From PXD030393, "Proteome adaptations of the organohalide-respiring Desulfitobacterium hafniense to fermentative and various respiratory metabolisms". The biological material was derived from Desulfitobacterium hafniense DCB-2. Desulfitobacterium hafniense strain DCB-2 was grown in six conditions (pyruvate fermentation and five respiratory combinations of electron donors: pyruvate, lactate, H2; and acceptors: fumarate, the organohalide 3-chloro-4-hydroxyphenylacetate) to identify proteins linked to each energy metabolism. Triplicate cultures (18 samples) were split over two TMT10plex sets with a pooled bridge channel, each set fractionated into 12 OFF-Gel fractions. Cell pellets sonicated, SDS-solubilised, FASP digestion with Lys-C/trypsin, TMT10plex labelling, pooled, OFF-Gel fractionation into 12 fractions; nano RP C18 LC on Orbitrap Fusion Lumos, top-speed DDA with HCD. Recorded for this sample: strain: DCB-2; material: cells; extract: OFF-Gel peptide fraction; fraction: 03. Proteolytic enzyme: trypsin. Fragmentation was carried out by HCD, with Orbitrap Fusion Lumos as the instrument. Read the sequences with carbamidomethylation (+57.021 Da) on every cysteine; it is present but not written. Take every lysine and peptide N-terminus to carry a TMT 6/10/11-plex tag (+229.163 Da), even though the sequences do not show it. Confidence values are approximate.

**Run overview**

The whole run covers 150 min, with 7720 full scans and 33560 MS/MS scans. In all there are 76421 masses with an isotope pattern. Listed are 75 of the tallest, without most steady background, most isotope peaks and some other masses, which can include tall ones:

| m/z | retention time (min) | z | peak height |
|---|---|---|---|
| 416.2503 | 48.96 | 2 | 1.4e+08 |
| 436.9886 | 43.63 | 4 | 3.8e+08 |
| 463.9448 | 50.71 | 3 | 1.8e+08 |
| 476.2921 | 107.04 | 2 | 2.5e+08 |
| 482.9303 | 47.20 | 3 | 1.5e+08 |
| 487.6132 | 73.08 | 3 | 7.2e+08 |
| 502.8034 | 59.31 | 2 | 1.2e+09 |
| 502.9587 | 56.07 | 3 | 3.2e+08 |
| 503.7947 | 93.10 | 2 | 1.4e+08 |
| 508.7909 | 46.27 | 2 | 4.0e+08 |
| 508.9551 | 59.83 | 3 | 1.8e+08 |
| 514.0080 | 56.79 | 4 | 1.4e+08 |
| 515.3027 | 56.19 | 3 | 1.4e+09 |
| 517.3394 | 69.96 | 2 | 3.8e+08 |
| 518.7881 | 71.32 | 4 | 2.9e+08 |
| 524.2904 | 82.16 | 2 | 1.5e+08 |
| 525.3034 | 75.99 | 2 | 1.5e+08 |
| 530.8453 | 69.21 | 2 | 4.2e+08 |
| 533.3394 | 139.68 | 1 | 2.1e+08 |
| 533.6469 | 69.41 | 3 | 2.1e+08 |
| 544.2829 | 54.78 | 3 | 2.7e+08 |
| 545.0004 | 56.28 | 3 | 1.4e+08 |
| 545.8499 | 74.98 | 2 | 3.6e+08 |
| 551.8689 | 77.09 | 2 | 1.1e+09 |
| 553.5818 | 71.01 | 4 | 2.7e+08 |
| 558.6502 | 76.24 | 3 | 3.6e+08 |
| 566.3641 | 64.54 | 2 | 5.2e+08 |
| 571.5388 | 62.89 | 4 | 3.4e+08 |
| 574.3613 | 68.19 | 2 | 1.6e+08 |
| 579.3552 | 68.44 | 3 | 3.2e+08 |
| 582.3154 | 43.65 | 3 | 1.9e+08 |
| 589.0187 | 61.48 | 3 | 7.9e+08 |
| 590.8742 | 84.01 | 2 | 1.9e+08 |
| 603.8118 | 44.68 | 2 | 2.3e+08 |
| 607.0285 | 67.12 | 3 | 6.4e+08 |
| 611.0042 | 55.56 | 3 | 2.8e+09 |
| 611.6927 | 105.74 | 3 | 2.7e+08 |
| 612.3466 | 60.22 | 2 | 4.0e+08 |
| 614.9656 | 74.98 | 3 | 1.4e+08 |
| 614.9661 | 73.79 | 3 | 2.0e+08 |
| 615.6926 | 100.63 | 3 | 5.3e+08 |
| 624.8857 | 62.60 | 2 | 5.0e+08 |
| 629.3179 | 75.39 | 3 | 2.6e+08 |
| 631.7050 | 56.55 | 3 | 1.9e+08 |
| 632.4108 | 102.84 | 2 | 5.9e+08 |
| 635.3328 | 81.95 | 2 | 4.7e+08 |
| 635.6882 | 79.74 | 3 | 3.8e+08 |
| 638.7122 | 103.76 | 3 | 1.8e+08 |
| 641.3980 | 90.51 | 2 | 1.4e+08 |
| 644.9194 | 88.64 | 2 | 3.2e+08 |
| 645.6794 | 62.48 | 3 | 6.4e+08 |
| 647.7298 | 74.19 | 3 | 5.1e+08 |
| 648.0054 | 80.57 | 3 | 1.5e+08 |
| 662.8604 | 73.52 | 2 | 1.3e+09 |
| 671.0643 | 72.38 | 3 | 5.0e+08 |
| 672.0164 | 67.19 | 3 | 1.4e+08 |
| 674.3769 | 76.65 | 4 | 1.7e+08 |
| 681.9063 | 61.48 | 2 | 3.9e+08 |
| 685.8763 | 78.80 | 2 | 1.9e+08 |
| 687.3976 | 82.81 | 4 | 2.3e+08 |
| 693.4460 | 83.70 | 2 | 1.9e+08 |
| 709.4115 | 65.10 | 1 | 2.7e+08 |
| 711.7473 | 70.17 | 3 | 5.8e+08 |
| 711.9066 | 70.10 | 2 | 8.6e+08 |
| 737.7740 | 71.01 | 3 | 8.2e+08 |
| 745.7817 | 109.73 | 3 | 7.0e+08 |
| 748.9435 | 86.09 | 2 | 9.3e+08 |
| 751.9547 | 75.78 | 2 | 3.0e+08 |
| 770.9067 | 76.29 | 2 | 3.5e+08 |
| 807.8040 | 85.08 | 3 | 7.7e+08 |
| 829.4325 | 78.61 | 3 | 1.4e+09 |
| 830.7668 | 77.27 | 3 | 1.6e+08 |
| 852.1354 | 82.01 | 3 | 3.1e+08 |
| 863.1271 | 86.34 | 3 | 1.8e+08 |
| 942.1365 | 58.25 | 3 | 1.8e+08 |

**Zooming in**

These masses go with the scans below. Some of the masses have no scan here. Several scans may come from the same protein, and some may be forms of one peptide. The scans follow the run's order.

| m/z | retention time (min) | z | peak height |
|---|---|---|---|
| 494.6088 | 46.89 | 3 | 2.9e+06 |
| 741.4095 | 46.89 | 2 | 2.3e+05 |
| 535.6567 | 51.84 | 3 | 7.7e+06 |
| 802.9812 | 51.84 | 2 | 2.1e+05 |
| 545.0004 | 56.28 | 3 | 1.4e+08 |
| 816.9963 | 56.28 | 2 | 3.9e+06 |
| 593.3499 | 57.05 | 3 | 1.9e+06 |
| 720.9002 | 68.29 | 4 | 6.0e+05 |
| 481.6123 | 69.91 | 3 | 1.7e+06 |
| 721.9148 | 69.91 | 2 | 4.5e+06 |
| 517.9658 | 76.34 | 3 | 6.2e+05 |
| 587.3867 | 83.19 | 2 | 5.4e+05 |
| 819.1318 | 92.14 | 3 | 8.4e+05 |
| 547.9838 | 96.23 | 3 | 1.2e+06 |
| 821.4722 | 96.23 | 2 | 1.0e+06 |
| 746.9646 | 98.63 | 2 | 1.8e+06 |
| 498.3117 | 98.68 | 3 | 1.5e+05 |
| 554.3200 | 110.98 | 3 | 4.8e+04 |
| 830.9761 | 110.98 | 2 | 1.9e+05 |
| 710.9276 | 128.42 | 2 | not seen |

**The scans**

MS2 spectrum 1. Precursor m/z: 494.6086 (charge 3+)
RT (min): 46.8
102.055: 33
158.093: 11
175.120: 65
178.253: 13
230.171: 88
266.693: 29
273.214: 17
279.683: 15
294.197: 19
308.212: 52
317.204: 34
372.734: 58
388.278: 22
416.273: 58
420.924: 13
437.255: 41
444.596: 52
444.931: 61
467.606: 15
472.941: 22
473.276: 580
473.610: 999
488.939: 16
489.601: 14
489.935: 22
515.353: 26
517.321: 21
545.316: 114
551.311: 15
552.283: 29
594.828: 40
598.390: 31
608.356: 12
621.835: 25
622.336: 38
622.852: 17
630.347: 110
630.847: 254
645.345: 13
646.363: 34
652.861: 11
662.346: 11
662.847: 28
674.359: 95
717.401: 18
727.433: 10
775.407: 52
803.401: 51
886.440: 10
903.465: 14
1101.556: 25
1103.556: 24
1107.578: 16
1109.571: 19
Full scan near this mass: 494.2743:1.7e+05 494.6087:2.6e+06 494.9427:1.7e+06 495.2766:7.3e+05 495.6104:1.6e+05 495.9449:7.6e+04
Assigned peaks: 175.120 y1 +R; 266.693 y2^2 +K; 317.204 b1 +S; 416.273 b2 +V; 545.316 b3 +E; 674.359 b4 +E; 803.401 b5 +E; 158.093 y1-NH3; 515.353 y2-NH3; 886.440 b6-CH4SO; 645.345 b7-H2O^2; 388.278 a2; 517.321 a3; 646.363 a4; 775.407 a5; 473.276 prec-CH4SO^3; 102.055 Imm-E; 230.171 intact tag; 473.610 prec-CH4SO^3 M+1
ID: SVEEEM[Oxidation]KR [99%]
Protein: Addiction module antitoxin, RelB/DinJ family (Dhaf_3445, B8FPN1)

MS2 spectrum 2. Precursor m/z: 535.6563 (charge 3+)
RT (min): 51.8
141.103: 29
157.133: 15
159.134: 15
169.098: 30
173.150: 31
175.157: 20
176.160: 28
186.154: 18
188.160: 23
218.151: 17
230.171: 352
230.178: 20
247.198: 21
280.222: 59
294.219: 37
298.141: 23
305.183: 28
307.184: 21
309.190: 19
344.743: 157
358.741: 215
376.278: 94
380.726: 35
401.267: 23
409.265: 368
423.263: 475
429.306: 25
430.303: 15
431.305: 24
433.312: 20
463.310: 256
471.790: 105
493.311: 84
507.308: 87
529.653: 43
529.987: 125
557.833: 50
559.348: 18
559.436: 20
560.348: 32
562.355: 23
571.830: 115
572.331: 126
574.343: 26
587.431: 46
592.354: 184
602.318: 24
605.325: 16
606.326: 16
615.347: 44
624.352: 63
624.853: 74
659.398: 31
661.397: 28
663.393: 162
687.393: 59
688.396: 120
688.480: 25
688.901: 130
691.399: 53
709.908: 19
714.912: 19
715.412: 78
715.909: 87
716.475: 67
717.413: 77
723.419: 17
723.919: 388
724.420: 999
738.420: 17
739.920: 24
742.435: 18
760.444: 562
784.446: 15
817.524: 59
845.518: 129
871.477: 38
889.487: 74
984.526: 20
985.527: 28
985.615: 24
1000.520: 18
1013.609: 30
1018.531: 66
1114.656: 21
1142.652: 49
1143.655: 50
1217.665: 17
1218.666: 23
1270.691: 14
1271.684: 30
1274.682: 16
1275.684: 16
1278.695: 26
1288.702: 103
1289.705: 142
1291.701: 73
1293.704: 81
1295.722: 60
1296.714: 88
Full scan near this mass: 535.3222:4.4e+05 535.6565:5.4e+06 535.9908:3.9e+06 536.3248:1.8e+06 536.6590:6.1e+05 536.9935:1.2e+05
Assigned peaks: 376.278 y1 +K; 463.310 y2 +S; 592.354 y3 +E; 663.393 y4 +A; 760.444 y5 +P; 380.726 y5^2; 889.487 y6 +E; 1018.531 y7 +E; 587.431 b1 +K; 294.219 b1^2; 716.475 b2 +E; 358.741 b2^2; 845.518 b3 +E; 423.263 b3^2; 471.790 b4^2 +P; 1013.609 b5 +A; 507.308 b5^2; 1142.652 b6 +E; 571.830 b6^2; 615.347 b7^2 +S; 574.343 y3-H2O; 742.435 y5-H2O; 871.477 y6-H2O; 1000.520 y7-H2O; 559.436 a1; 688.480 a2; 817.524 a3; 985.615 a5; 1114.656 a6; 529.653 prec-H2O^3; 298.141 int(EPA); 230.171 intact tag; 572.331 b6^2 M+1; 1143.655 b6 M+1
ID: KEEPAESK [99%]
Protein: Sec-independent protein translocase protein TatA (tatA, B8G0N0)

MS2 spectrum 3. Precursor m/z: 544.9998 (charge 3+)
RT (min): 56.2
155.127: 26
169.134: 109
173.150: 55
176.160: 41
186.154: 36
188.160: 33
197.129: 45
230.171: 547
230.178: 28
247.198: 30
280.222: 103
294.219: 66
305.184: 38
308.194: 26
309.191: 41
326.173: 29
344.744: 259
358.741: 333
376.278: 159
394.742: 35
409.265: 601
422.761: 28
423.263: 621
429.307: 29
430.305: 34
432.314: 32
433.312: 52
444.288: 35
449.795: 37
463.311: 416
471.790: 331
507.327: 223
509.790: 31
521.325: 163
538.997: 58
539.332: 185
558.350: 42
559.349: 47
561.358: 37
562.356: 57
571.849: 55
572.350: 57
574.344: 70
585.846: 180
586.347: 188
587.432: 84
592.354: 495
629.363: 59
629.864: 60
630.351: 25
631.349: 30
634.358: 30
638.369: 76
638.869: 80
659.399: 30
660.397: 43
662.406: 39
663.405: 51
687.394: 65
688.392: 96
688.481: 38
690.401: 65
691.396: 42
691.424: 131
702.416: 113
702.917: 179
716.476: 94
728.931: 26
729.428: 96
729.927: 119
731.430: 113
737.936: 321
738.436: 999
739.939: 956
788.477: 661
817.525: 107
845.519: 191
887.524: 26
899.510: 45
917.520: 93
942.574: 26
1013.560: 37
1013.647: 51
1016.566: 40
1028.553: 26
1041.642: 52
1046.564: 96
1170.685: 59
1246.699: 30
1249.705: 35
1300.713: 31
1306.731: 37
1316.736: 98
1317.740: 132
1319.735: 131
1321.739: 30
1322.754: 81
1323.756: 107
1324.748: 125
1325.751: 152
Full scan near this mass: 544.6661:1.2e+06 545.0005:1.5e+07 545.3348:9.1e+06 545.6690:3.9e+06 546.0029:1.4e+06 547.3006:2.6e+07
Assigned peaks: 376.278 y1 +K; 463.311 y2 +S; 592.354 y3 +E; 691.424 y4 +V; 788.477 y5 +P; 394.742 y5^2; 917.520 y6 +E; 1046.564 y7 +E; 587.432 b1 +K; 294.219 b1^2; 716.476 b2 +E; 358.741 b2^2; 845.519 b3 +E; 423.263 b3^2; 942.574 b4 +P; 471.790 b4^2; 1041.642 b5 +V; 521.325 b5^2; 1170.685 b6 +E; 585.846 b6^2; 629.363 b7^2 +S; 574.344 y3-H2O; 899.510 y6-H2O; 1028.553 y7-H2O; 688.481 a2; 817.525 a3; 1013.647 a5; 538.997 prec-H2O^3; 326.173 int(EPV); 230.171 intact tag; 586.347 b6^2 M+1; 629.864 b7^2 M+1
ID: KEEPVESK [99%]
Protein: Sec-independent protein translocase protein TatA (tatA, B8G0N0)

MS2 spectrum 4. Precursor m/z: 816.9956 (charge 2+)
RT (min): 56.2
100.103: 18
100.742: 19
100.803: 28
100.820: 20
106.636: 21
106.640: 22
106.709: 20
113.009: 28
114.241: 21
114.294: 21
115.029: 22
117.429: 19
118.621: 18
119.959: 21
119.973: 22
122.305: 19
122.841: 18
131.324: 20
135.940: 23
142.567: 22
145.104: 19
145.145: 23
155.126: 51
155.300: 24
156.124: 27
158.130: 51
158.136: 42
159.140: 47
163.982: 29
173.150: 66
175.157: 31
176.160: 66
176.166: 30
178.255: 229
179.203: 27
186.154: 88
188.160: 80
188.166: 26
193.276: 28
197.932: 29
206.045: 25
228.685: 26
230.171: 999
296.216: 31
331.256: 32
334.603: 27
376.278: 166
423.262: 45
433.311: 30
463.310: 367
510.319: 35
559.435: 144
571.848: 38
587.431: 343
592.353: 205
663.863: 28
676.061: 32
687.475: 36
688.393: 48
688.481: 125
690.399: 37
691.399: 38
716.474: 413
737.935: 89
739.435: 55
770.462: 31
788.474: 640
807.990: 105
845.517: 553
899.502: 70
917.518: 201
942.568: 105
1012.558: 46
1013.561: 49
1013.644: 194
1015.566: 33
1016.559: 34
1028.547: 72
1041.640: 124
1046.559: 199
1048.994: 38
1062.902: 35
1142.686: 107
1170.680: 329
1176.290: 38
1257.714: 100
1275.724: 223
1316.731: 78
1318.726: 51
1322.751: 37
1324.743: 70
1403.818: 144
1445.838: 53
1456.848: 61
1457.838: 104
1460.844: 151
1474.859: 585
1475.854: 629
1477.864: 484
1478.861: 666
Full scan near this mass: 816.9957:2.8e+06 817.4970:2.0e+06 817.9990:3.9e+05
Same neutral mass as scan 3, at another charge and at about the same time. Shared peaks include that scan's b5, b6, y1, y2, y3, y5, y6 and y7.
Assigned peaks: 376.278 y1 +K; 463.310 y2 +S; 592.353 y3 +E; 788.474 y5 +PV; 917.518 y6 +E; 1046.559 y7 +E; 587.431 b1 +K; 716.474 b2 +E; 845.517 b3 +E; 942.568 b4 +P; 1041.640 b5 +V; 1170.680 b6 +E; 1257.714 b7 +S; 770.462 y5-H2O; 899.502 y6-H2O; 1028.547 y7-H2O; 559.435 a1; 688.481 a2; 1013.644 a5; 1142.686 a6; 807.990 prec-H2O^2; 230.171 intact tag
ID: KEEPVESK [99%]
Protein: Sec-independent protein translocase protein TatA (tatA, B8G0N0)

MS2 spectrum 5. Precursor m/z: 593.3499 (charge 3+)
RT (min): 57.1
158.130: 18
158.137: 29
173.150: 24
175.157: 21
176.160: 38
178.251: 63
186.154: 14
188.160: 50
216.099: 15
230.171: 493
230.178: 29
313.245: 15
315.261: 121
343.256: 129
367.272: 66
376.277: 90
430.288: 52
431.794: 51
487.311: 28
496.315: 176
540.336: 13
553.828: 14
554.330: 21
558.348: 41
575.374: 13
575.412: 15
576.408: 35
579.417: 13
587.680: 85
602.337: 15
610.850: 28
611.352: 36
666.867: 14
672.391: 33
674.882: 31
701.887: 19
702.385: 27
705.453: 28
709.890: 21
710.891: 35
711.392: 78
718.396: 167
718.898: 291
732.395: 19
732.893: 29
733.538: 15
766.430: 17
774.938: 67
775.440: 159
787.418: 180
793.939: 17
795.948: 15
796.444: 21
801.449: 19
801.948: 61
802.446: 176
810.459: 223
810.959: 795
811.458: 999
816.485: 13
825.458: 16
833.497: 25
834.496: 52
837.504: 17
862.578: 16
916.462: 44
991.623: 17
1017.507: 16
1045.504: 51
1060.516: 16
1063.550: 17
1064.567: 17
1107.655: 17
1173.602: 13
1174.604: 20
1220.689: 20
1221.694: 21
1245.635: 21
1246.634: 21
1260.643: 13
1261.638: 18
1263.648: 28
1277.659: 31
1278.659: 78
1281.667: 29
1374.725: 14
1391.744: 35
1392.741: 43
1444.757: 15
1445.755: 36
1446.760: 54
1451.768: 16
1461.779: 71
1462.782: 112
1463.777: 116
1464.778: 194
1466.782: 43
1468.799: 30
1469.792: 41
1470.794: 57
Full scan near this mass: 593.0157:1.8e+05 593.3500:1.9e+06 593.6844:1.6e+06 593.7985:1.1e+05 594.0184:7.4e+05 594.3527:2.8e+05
Assigned peaks: 376.277 y1 +K; 733.538 y2 +K; 367.272 y2^2; 862.578 y3 +E; 431.794 y3^2; 991.623 y4 +E; 496.315 y4^2; 553.828 y5^2 +D; 1220.689 y6 +N; 610.850 y6^2; 674.882 y7^2 +Q; 718.396 y8^2 +S; 343.256 b1 +I; 430.288 b2 +S; 558.348 b3 +Q; 672.391 b4 +N; 787.418 b5 +D; 916.462 b6 +E; 1045.504 b7 +E; 701.887 b8^2 +K; 487.311 y4-H2O^2; 602.337 y6-NH3^2; 709.890 y8-NH3^2; 540.336 b3-H2O; 315.261 a1; 1017.507 a7; 587.680 prec-NH3^3; 230.171 intact tag; 611.352 y6^2 M+1; 702.385 b8^2 M+1; 718.898 y8^2 M+1; 1221.694 y6 M+1
ID: ISQNDEEKK [99%]
Protein: Stage 0 sporulation protein A homolog (Dhaf_2286, B8FSV6)

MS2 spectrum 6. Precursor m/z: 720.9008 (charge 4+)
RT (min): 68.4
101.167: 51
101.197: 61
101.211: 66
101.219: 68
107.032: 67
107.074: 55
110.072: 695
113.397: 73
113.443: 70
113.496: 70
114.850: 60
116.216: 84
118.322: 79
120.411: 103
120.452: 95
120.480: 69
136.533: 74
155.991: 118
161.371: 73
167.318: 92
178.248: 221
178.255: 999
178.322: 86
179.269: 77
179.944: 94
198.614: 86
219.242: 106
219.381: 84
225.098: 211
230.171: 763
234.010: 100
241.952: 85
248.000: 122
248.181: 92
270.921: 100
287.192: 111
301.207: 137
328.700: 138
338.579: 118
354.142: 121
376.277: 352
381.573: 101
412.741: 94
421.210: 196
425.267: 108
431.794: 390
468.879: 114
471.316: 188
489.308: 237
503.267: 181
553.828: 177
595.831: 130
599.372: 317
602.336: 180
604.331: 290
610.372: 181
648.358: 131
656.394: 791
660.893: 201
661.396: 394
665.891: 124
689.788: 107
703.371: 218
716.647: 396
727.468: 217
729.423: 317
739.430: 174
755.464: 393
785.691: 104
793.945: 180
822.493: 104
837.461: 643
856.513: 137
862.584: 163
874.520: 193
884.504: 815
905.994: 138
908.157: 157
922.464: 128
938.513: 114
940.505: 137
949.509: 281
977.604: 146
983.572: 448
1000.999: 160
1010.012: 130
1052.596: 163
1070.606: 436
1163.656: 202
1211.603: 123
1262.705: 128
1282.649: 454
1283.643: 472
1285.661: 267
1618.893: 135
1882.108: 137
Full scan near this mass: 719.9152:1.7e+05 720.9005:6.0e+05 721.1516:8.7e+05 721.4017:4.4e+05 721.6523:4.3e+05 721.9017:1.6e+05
Assigned peaks: 376.277 y1 +K; 862.584 y3 +EK; 431.794 y3^2; 977.604 y4 +D; 489.308 y4^2; 553.828 y5^2 +E; 610.372 y6^2 +L; 660.893 y7^2 +T; 729.423 y8^2 +H; 793.945 y9^2 +E; 837.461 y10^2 +S; 905.994 y11^2 +H; 949.509 y12^2 +S; 301.207 b1 +A; 471.316 b3 +GL; 599.372 b4 +Q; 656.394 b5 +G; 755.464 b6 +V; 884.504 b7 +E; 983.572 b8 +V; 1070.606 b9 +S; 604.331 b10^2 +H; 1010.012 b17^2; 940.505 y12-H2O^2; 1052.596 b9-H2O; 595.831 b10-NH3^2; 703.371 b12-H2O^2; 1000.999 b17-H2O^2; 727.468 a6; 856.513 a7; 716.647 prec-NH3^4; 225.098 int(SH); 354.142 int(HSE); 602.336 int(DEK); 110.072 Imm-H; 230.171 intact tag
ID: AGLQGVEVSHSEHTLEDEKK [99%]
Protein: PHP domain protein (Dhaf_3099, B8G061)

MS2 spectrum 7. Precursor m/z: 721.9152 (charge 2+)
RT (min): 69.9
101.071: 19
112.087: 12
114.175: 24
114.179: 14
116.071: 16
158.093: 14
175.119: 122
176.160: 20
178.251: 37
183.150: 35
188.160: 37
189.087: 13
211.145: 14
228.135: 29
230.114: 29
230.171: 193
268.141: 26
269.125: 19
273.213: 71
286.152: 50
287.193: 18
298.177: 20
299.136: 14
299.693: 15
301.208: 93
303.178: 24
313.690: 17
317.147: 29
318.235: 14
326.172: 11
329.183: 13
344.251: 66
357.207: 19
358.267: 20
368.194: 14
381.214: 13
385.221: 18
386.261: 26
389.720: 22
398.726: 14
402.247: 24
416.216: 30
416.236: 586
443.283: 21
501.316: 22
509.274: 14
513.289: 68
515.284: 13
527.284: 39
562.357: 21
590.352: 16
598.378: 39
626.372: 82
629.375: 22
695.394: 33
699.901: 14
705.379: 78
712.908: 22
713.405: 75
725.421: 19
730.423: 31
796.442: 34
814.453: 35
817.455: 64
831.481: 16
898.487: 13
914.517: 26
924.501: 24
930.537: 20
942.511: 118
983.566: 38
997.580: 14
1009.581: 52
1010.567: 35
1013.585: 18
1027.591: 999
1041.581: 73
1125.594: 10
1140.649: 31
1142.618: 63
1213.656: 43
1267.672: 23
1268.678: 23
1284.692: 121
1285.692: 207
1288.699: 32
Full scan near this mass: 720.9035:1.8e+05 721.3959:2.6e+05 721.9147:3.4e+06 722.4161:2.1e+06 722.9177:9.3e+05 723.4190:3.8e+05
Assigned peaks: 175.119 y1 +R; 303.178 y2 +Q; 402.247 y3 +V; 501.316 y4 +V; 629.375 y5 +Q; 730.423 y6 +T; 817.455 y7 +S; 930.537 y8 +I; 1027.591 y9 +P; 1142.618 y10 +D; 301.208 b1 +A; 416.236 b2 +D; 513.289 b3 +P; 626.372 b4 +I; 713.405 b5 +S; 814.453 b6 +T; 942.511 b7 +Q; 1041.581 b8 +V; 1140.649 b9 +V; 158.093 y1-NH3; 286.152 y2-NH3; 385.221 y3-NH3; 1009.581 y9-H2O; 1010.567 y9-NH3; 1125.594 y10-NH3; 695.394 b5-H2O; 796.442 b6-H2O; 924.501 b7-H2O; 273.213 a1; 598.378 a4; 914.517 a7; 1013.585 a8; 712.908 prec-H2O^2; 183.150 int(PI-CO); 189.087 int(ST); 211.145 int(PI); 228.135 int(QV); 230.114 int(TQ); 298.177 int(PIS); 299.136 int(STQ-H2O); 317.147 int(STQ); 326.172 int(DPI); 329.183 int(TQV); 416.216 int(STQV); 527.284 int(PISTQ); 101.071 Imm-Q; 112.087 Imm-R-NH3; 230.171 intact tag
ID: ADPISTQVVQR [99%]
Protein: Adenylosuccinate lyase (Dhaf_1473, B8FP00)

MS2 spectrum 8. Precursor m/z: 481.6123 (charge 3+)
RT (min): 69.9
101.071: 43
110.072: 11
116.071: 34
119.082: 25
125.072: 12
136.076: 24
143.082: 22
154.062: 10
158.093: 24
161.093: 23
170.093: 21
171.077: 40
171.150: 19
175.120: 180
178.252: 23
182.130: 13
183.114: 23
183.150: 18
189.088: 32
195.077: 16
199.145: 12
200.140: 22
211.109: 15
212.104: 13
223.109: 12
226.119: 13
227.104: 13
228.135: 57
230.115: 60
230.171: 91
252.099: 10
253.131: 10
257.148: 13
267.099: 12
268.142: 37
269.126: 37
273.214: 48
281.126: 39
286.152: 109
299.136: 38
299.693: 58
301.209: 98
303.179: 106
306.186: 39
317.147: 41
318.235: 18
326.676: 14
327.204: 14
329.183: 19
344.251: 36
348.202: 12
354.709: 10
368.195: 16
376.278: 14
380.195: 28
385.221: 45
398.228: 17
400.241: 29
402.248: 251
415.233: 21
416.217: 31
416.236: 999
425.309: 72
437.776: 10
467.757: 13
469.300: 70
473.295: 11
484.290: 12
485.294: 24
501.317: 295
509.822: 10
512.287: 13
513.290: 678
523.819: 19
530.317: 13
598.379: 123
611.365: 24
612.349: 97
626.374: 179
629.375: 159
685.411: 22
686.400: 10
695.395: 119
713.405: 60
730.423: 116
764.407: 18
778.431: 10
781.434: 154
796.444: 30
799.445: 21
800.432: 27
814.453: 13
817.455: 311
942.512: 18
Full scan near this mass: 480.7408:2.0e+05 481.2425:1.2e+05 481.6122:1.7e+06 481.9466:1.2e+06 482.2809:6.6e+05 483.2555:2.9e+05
Same neutral mass as scan 7, at another charge and at about the same time. The peaks in common include that scan's b7, y1, y2, y3, y4, y5, y6 and y7.
Assigned peaks: 175.120 y1 +R; 303.179 y2 +Q; 402.248 y3 +V; 501.317 y4 +V; 629.375 y5 +Q; 730.423 y6 +T; 817.455 y7 +S; 301.209 b1 +A; 416.236 b2 +D; 513.290 b3 +P; 626.374 b4 +I; 713.405 b5 +S; 814.453 b6 +T; 942.512 b7 +Q; 158.093 y1-NH3; 286.152 y2-NH3; 385.221 y3-NH3; 484.290 y4-NH3; 612.349 y5-NH3; 799.445 y7-H2O; 800.432 y7-NH3; 398.228 b2-H2O; 695.395 b5-H2O; 796.444 b6-H2O; 273.214 a1; 485.294 a3; 598.379 a4; 685.411 a5; 161.093 int(ST-CO); 171.077 int(ST-H2O); 171.150 int(VV-CO); 189.088 int(ST); 199.145 int(VV); 200.140 int(QV-CO); 212.104 int(TQ-H2O); 228.135 int(QV); 230.115 int(TQ); 299.136 int(STQ-H2O); 317.147 int(STQ); 327.204 int(QVV); 329.183 int(TQV); 416.217 int(STQV); 101.071 Imm-Q; 230.171 intact tag
ID: ADPISTQVVQR [99%]
Protein: Adenylosuccinate lyase (Dhaf_1473, B8FP00)

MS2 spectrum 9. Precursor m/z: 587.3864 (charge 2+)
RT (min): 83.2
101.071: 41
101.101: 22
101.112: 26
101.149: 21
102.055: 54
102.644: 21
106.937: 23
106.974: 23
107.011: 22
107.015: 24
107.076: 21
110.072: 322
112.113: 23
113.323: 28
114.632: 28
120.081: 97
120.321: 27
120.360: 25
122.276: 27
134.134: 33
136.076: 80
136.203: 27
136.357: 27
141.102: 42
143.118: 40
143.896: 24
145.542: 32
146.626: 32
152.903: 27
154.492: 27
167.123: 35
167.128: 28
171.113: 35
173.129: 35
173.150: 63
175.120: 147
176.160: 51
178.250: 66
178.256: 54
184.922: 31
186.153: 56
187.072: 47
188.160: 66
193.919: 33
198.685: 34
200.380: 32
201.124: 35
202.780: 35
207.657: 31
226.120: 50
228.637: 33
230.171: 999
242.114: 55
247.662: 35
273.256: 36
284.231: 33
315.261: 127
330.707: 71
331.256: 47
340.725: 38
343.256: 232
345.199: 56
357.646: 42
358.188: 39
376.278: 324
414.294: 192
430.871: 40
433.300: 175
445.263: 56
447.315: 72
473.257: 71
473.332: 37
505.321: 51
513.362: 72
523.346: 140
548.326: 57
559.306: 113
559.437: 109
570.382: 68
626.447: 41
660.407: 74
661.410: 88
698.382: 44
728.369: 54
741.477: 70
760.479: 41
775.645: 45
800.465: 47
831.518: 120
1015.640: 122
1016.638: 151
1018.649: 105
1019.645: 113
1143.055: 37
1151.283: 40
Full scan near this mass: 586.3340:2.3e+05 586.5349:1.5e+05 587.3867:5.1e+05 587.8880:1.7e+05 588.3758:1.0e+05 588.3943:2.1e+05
Assigned peaks: 376.278 y1 +K; 433.300 y2 +G; 548.326 y3 +D; 661.410 y4 +I; 760.479 y5 +V; 831.518 y6 +A; 343.256 b1 +I; 414.294 b2 +A; 513.362 b3 +V; 626.447 b4 +I; 741.477 b5 +D; 315.261 a1; 230.171 intact tag
ID: IAVIDGK [99%]
Protein: Cardiolipin synthase (Dhaf_1291, B8G229)

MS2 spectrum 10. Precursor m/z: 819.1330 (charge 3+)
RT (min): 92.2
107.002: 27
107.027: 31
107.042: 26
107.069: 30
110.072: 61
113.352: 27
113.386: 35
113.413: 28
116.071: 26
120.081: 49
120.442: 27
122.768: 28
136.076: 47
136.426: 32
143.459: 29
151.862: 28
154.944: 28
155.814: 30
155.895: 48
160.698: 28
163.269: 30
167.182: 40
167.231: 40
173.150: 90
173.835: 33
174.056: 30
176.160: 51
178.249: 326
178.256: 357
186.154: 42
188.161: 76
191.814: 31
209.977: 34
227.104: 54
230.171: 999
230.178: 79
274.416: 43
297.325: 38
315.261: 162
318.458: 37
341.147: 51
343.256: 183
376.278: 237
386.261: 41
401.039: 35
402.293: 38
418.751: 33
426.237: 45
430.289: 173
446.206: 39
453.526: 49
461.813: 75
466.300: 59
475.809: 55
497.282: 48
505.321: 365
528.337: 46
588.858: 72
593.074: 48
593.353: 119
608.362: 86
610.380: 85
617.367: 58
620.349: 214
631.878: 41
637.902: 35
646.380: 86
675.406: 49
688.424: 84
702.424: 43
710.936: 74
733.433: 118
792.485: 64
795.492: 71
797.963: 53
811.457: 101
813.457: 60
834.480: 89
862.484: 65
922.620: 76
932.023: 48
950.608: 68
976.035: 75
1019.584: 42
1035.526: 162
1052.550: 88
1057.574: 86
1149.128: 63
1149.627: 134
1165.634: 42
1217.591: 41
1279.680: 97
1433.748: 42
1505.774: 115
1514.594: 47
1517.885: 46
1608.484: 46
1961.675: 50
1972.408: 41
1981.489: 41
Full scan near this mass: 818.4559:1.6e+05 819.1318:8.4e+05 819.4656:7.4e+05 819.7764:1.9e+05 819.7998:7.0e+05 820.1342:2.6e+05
Assigned peaks: 376.278 y1 +K; 505.321 y2 +E; 620.349 y3 +D; 733.433 y4 +I; 834.480 y5 +T; 1052.550 y6 +W[Dioxidation]; 1165.634 y7 +I; 1279.680 y9 +GG; 1505.774 y11 +PE; 932.023 y12^2 +K; 343.256 b1 +I; 430.289 b2 +S; 593.353 b3 +Y; 950.608 b4 +K; 475.809 b4^2; 588.858 b6^2 +PE; 617.367 b7^2 +G; 702.424 b9^2 +GI; 811.457 b10^2 +W[Dioxidation]; 976.035 b13^2 +TID; 1035.526 y6-NH3; 608.362 b7-H2O^2; 315.261 a1; 402.293 a2; 922.620 a4; 813.457 prec-NH3^3; 341.147 int(PEGG); 446.206 int(GGIW[Dioxidation]); 136.076 Imm-Y; 230.171 intact tag
ID: ISYKPEGGIW[Dioxidation]TIDEK [90%]
Protein: Thiamine-binding protein domain-containing protein (Dhaf_0876, B8FX53)

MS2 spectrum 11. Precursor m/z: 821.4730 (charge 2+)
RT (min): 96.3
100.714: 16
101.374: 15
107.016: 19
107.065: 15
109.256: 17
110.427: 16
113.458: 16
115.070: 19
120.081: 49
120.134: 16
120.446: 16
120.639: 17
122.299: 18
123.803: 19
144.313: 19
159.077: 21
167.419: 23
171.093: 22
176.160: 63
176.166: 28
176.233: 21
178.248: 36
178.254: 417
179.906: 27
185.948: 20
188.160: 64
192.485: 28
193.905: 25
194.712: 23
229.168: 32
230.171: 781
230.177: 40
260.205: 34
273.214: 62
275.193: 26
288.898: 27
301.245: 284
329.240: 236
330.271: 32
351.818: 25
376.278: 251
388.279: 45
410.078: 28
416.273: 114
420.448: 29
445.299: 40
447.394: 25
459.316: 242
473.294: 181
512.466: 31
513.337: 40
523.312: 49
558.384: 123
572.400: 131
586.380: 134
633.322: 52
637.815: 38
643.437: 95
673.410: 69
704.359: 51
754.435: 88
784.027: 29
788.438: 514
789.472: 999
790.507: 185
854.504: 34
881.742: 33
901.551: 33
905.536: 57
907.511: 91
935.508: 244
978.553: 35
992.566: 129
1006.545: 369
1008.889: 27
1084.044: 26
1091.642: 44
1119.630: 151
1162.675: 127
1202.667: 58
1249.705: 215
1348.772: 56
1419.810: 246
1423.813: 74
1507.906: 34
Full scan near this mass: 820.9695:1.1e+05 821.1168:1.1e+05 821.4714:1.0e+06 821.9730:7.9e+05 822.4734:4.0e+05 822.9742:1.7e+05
Assigned peaks: 376.278 y1 +K; 523.312 y2 +M[Oxidation]; 854.504 y5 +FAL; 329.240 b1 +V; 416.273 b2 +S; 473.294 b3 +G; 586.380 b4 +I; 673.410 b5 +S; 788.438 b6 +D; 935.508 b7 +F; 1006.545 b8 +A; 1119.630 b9 +L; 459.316 y2-CH4SO; 572.400 y3-CH4SO; 643.437 y4-CH4SO; 790.507 y5-CH4SO; 905.536 y6-CH4SO; 992.566 y7-CH4SO; 1162.675 y9-CH4SO; 1249.705 y10-CH4SO; 1202.667 b10-CH4SO; 301.245 a1; 388.279 a2; 445.299 a3; 558.384 a4; 907.511 a7; 978.553 a8; 1091.642 a9; 789.472 prec-CH4SO^2; 120.081 Imm-F; 230.171 intact tag
ID: VSGISDFALM[Oxidation]K [99%]
Protein: Adenylosuccinate synthetase (purA, B8G0I5)

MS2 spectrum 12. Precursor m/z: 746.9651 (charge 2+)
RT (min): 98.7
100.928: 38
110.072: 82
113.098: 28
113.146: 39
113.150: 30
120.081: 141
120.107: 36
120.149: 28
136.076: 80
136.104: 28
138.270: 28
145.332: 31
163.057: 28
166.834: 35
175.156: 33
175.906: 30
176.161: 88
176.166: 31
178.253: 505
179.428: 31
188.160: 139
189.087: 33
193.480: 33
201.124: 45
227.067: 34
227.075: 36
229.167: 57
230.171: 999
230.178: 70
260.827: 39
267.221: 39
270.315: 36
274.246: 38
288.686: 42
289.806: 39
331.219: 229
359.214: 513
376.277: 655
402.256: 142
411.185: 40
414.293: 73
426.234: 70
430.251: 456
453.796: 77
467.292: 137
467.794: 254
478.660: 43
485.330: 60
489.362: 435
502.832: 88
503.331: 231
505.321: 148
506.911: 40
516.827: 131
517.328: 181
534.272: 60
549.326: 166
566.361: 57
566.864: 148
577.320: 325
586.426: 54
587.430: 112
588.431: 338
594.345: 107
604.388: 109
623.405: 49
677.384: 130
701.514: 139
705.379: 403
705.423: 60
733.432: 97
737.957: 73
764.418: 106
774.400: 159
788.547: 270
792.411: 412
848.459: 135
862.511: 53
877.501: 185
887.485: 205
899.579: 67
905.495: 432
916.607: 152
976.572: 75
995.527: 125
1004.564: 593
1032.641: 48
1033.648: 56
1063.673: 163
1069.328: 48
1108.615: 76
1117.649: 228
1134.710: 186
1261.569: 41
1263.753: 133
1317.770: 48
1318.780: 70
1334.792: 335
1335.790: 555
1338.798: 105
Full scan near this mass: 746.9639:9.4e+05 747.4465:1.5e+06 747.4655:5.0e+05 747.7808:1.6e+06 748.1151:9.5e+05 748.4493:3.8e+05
Assigned peaks: 376.277 y1 +K; 489.362 y2 +L; 588.431 y3 +V; 701.514 y4 +L; 788.547 y5 +S; 916.607 y6 +Q; 1063.673 y7 +F; 1134.710 y8 +A; 359.214 b1 +E; 430.251 b2 +A; 577.320 b3 +F; 705.379 b4 +Q; 792.411 b5 +S; 905.495 b6 +L; 1004.564 b7 +V; 1117.649 b8 +L; 899.579 y6-NH3; 774.400 b5-H2O; 887.485 b6-H2O; 331.219 a1; 402.256 a2; 549.326 a3; 677.384 a4; 764.418 a5; 877.501 a6; 976.572 a7; 737.957 prec-H2O^2; 201.124 int(SL); 120.081 Imm-F; 230.171 intact tag
ID: EAFQSLVLK [99%]
Protein: Adenylosuccinate lyase (Dhaf_1473, B8FP00)

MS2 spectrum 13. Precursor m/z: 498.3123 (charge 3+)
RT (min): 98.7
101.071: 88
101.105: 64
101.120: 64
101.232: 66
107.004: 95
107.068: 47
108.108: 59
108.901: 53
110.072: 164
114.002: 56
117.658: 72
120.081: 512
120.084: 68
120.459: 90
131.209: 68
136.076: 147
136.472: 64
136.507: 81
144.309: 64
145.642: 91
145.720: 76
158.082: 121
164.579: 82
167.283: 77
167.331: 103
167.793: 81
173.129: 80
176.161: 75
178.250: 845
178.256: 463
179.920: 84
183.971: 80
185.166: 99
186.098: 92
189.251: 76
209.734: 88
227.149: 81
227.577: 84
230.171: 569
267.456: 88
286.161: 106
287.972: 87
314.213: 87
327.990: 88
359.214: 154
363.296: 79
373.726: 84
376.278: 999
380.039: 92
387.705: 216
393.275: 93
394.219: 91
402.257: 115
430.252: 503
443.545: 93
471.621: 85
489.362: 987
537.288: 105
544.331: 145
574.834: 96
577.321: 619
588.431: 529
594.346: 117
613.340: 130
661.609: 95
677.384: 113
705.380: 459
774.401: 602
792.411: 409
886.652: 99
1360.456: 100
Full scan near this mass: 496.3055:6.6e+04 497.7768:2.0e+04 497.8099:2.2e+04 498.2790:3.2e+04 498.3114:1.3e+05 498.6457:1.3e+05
Same neutral mass as scan 12, at another charge and at about the same time. Shared peaks include that scan's b1, b2, b3, b4, b5, y1, y2 and y3.
Assigned peaks: 376.278 y1 +K; 489.362 y2 +L; 588.431 y3 +V; 359.214 b1 +E; 430.252 b2 +A; 577.321 b3 +F; 705.380 b4 +Q; 792.411 b5 +S; 774.401 b5-H2O; 402.257 a2; 677.384 a4; 101.071 Imm-Q; 120.081 Imm-F; 230.171 intact tag
ID: EAFQSLVLK [99%]
Protein: Adenylosuccinate lyase (Dhaf_1473, B8FP00)

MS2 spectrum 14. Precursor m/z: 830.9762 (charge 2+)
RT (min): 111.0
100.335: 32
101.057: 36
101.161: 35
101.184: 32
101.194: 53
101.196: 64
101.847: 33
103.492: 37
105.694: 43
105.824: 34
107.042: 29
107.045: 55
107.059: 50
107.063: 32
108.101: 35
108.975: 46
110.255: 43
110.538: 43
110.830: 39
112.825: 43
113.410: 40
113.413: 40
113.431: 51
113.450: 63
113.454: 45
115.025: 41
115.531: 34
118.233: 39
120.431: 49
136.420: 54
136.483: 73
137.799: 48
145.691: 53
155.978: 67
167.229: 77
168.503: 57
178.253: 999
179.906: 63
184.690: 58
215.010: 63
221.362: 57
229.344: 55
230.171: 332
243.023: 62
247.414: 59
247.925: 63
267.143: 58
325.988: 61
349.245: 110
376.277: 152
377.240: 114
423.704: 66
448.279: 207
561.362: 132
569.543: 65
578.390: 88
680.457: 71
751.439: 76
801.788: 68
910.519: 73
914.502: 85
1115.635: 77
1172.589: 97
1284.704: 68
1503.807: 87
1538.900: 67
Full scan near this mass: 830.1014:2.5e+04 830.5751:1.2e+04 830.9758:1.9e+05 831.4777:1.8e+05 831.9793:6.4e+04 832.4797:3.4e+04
Assigned peaks: 376.277 y1 +K; 910.519 y5; 1284.704 y8 +ALW[Trp->Kynurenin]; 377.240 b1 +F; 448.279 b2 +A; 561.362 b3 +L; 751.439 b4 +W[Trp->Kynurenin]; 914.502 b5 +Y; 1172.589 b7 +EE; 349.245 a1; 230.171 intact tag
ID: FALW[Trp->Kynurenin]YEEIK [90%]
Protein: Adenylosuccinate lyase (Dhaf_1473, B8FP00)

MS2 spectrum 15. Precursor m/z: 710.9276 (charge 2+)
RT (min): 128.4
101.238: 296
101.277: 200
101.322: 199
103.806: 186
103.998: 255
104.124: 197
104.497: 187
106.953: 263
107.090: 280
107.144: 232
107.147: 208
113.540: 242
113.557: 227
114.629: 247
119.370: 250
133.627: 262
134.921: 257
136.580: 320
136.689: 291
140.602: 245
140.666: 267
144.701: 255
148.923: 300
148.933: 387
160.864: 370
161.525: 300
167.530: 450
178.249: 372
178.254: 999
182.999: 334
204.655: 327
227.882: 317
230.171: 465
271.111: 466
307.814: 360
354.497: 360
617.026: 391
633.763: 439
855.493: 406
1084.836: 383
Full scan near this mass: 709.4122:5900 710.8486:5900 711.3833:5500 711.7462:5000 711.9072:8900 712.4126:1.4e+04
Assigned peaks: nothing assigned
ID: none found

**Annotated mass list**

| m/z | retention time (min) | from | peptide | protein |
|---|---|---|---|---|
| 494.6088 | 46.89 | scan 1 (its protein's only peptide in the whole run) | SVEEEM[Oxidation]KR | Addiction module antitoxin, RelB/DinJ family (B8FPN1) (rests on one peptide) |
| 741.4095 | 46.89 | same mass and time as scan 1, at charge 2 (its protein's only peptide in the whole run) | SVEEEM[Oxidation]KR | Addiction module antitoxin, RelB/DinJ family (B8FPN1) (rests on one peptide) |
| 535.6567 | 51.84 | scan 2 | KEEPAESK | tatA |
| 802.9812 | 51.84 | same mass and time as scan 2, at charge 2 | KEEPAESK | tatA |
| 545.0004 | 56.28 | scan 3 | KEEPVESK | tatA |
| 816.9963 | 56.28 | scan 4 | KEEPVESK | tatA |
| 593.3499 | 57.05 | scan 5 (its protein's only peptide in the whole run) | ISQNDEEKK | Stage 0 sporulation protein A homolog (B8FSV6) (rests on one peptide) |
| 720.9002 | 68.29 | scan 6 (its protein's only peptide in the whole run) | AGLQGVEVSHSEHTLEDEKK | PHP domain protein (B8G061) (rests on one peptide) |
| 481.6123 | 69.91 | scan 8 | ADPISTQVVQR | Adenylosuccinate lyase (B8FP00) |
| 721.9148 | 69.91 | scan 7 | ADPISTQVVQR | Adenylosuccinate lyase (B8FP00) |
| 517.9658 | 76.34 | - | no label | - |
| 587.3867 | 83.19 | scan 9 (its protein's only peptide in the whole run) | IAVIDGK | Cardiolipin synthase (B8G229) (rests on one peptide) |
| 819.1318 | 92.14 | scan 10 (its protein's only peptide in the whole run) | ISYKPEGGIW[Dioxidation]TIDEK | Thiamine-binding protein domain-containing protein (B8FX53) (rests on one peptide) |
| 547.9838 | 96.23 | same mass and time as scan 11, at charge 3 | VSGISDFALM[Oxidation]K | purA |
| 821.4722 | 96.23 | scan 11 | VSGISDFALM[Oxidation]K | purA |
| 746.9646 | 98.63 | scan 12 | EAFQSLVLK | Adenylosuccinate lyase (B8FP00) |
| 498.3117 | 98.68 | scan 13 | EAFQSLVLK | Adenylosuccinate lyase (B8FP00) |
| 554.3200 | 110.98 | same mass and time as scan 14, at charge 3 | FALW[Trp->Kynurenin]YEEIK | Adenylosuccinate lyase (B8FP00) |
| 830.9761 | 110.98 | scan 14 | FALW[Trp->Kynurenin]YEEIK | Adenylosuccinate lyase (B8FP00) |
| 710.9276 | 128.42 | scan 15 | no label | - |

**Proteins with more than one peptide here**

- Scans 2, 3 and 4: 2 peptides of Sec-independent protein translocase protein TatA (tatA, B8G0N0). These scans cover residues 65-80 of its 81 residues.
- Scans 7, 8, 12, 13 and 14: 3 peptides of Adenylosuccinate lyase (Dhaf_1473, B8FP00). These scans cover residues 154-162, 206-216 and 387-395 of its 431 residues.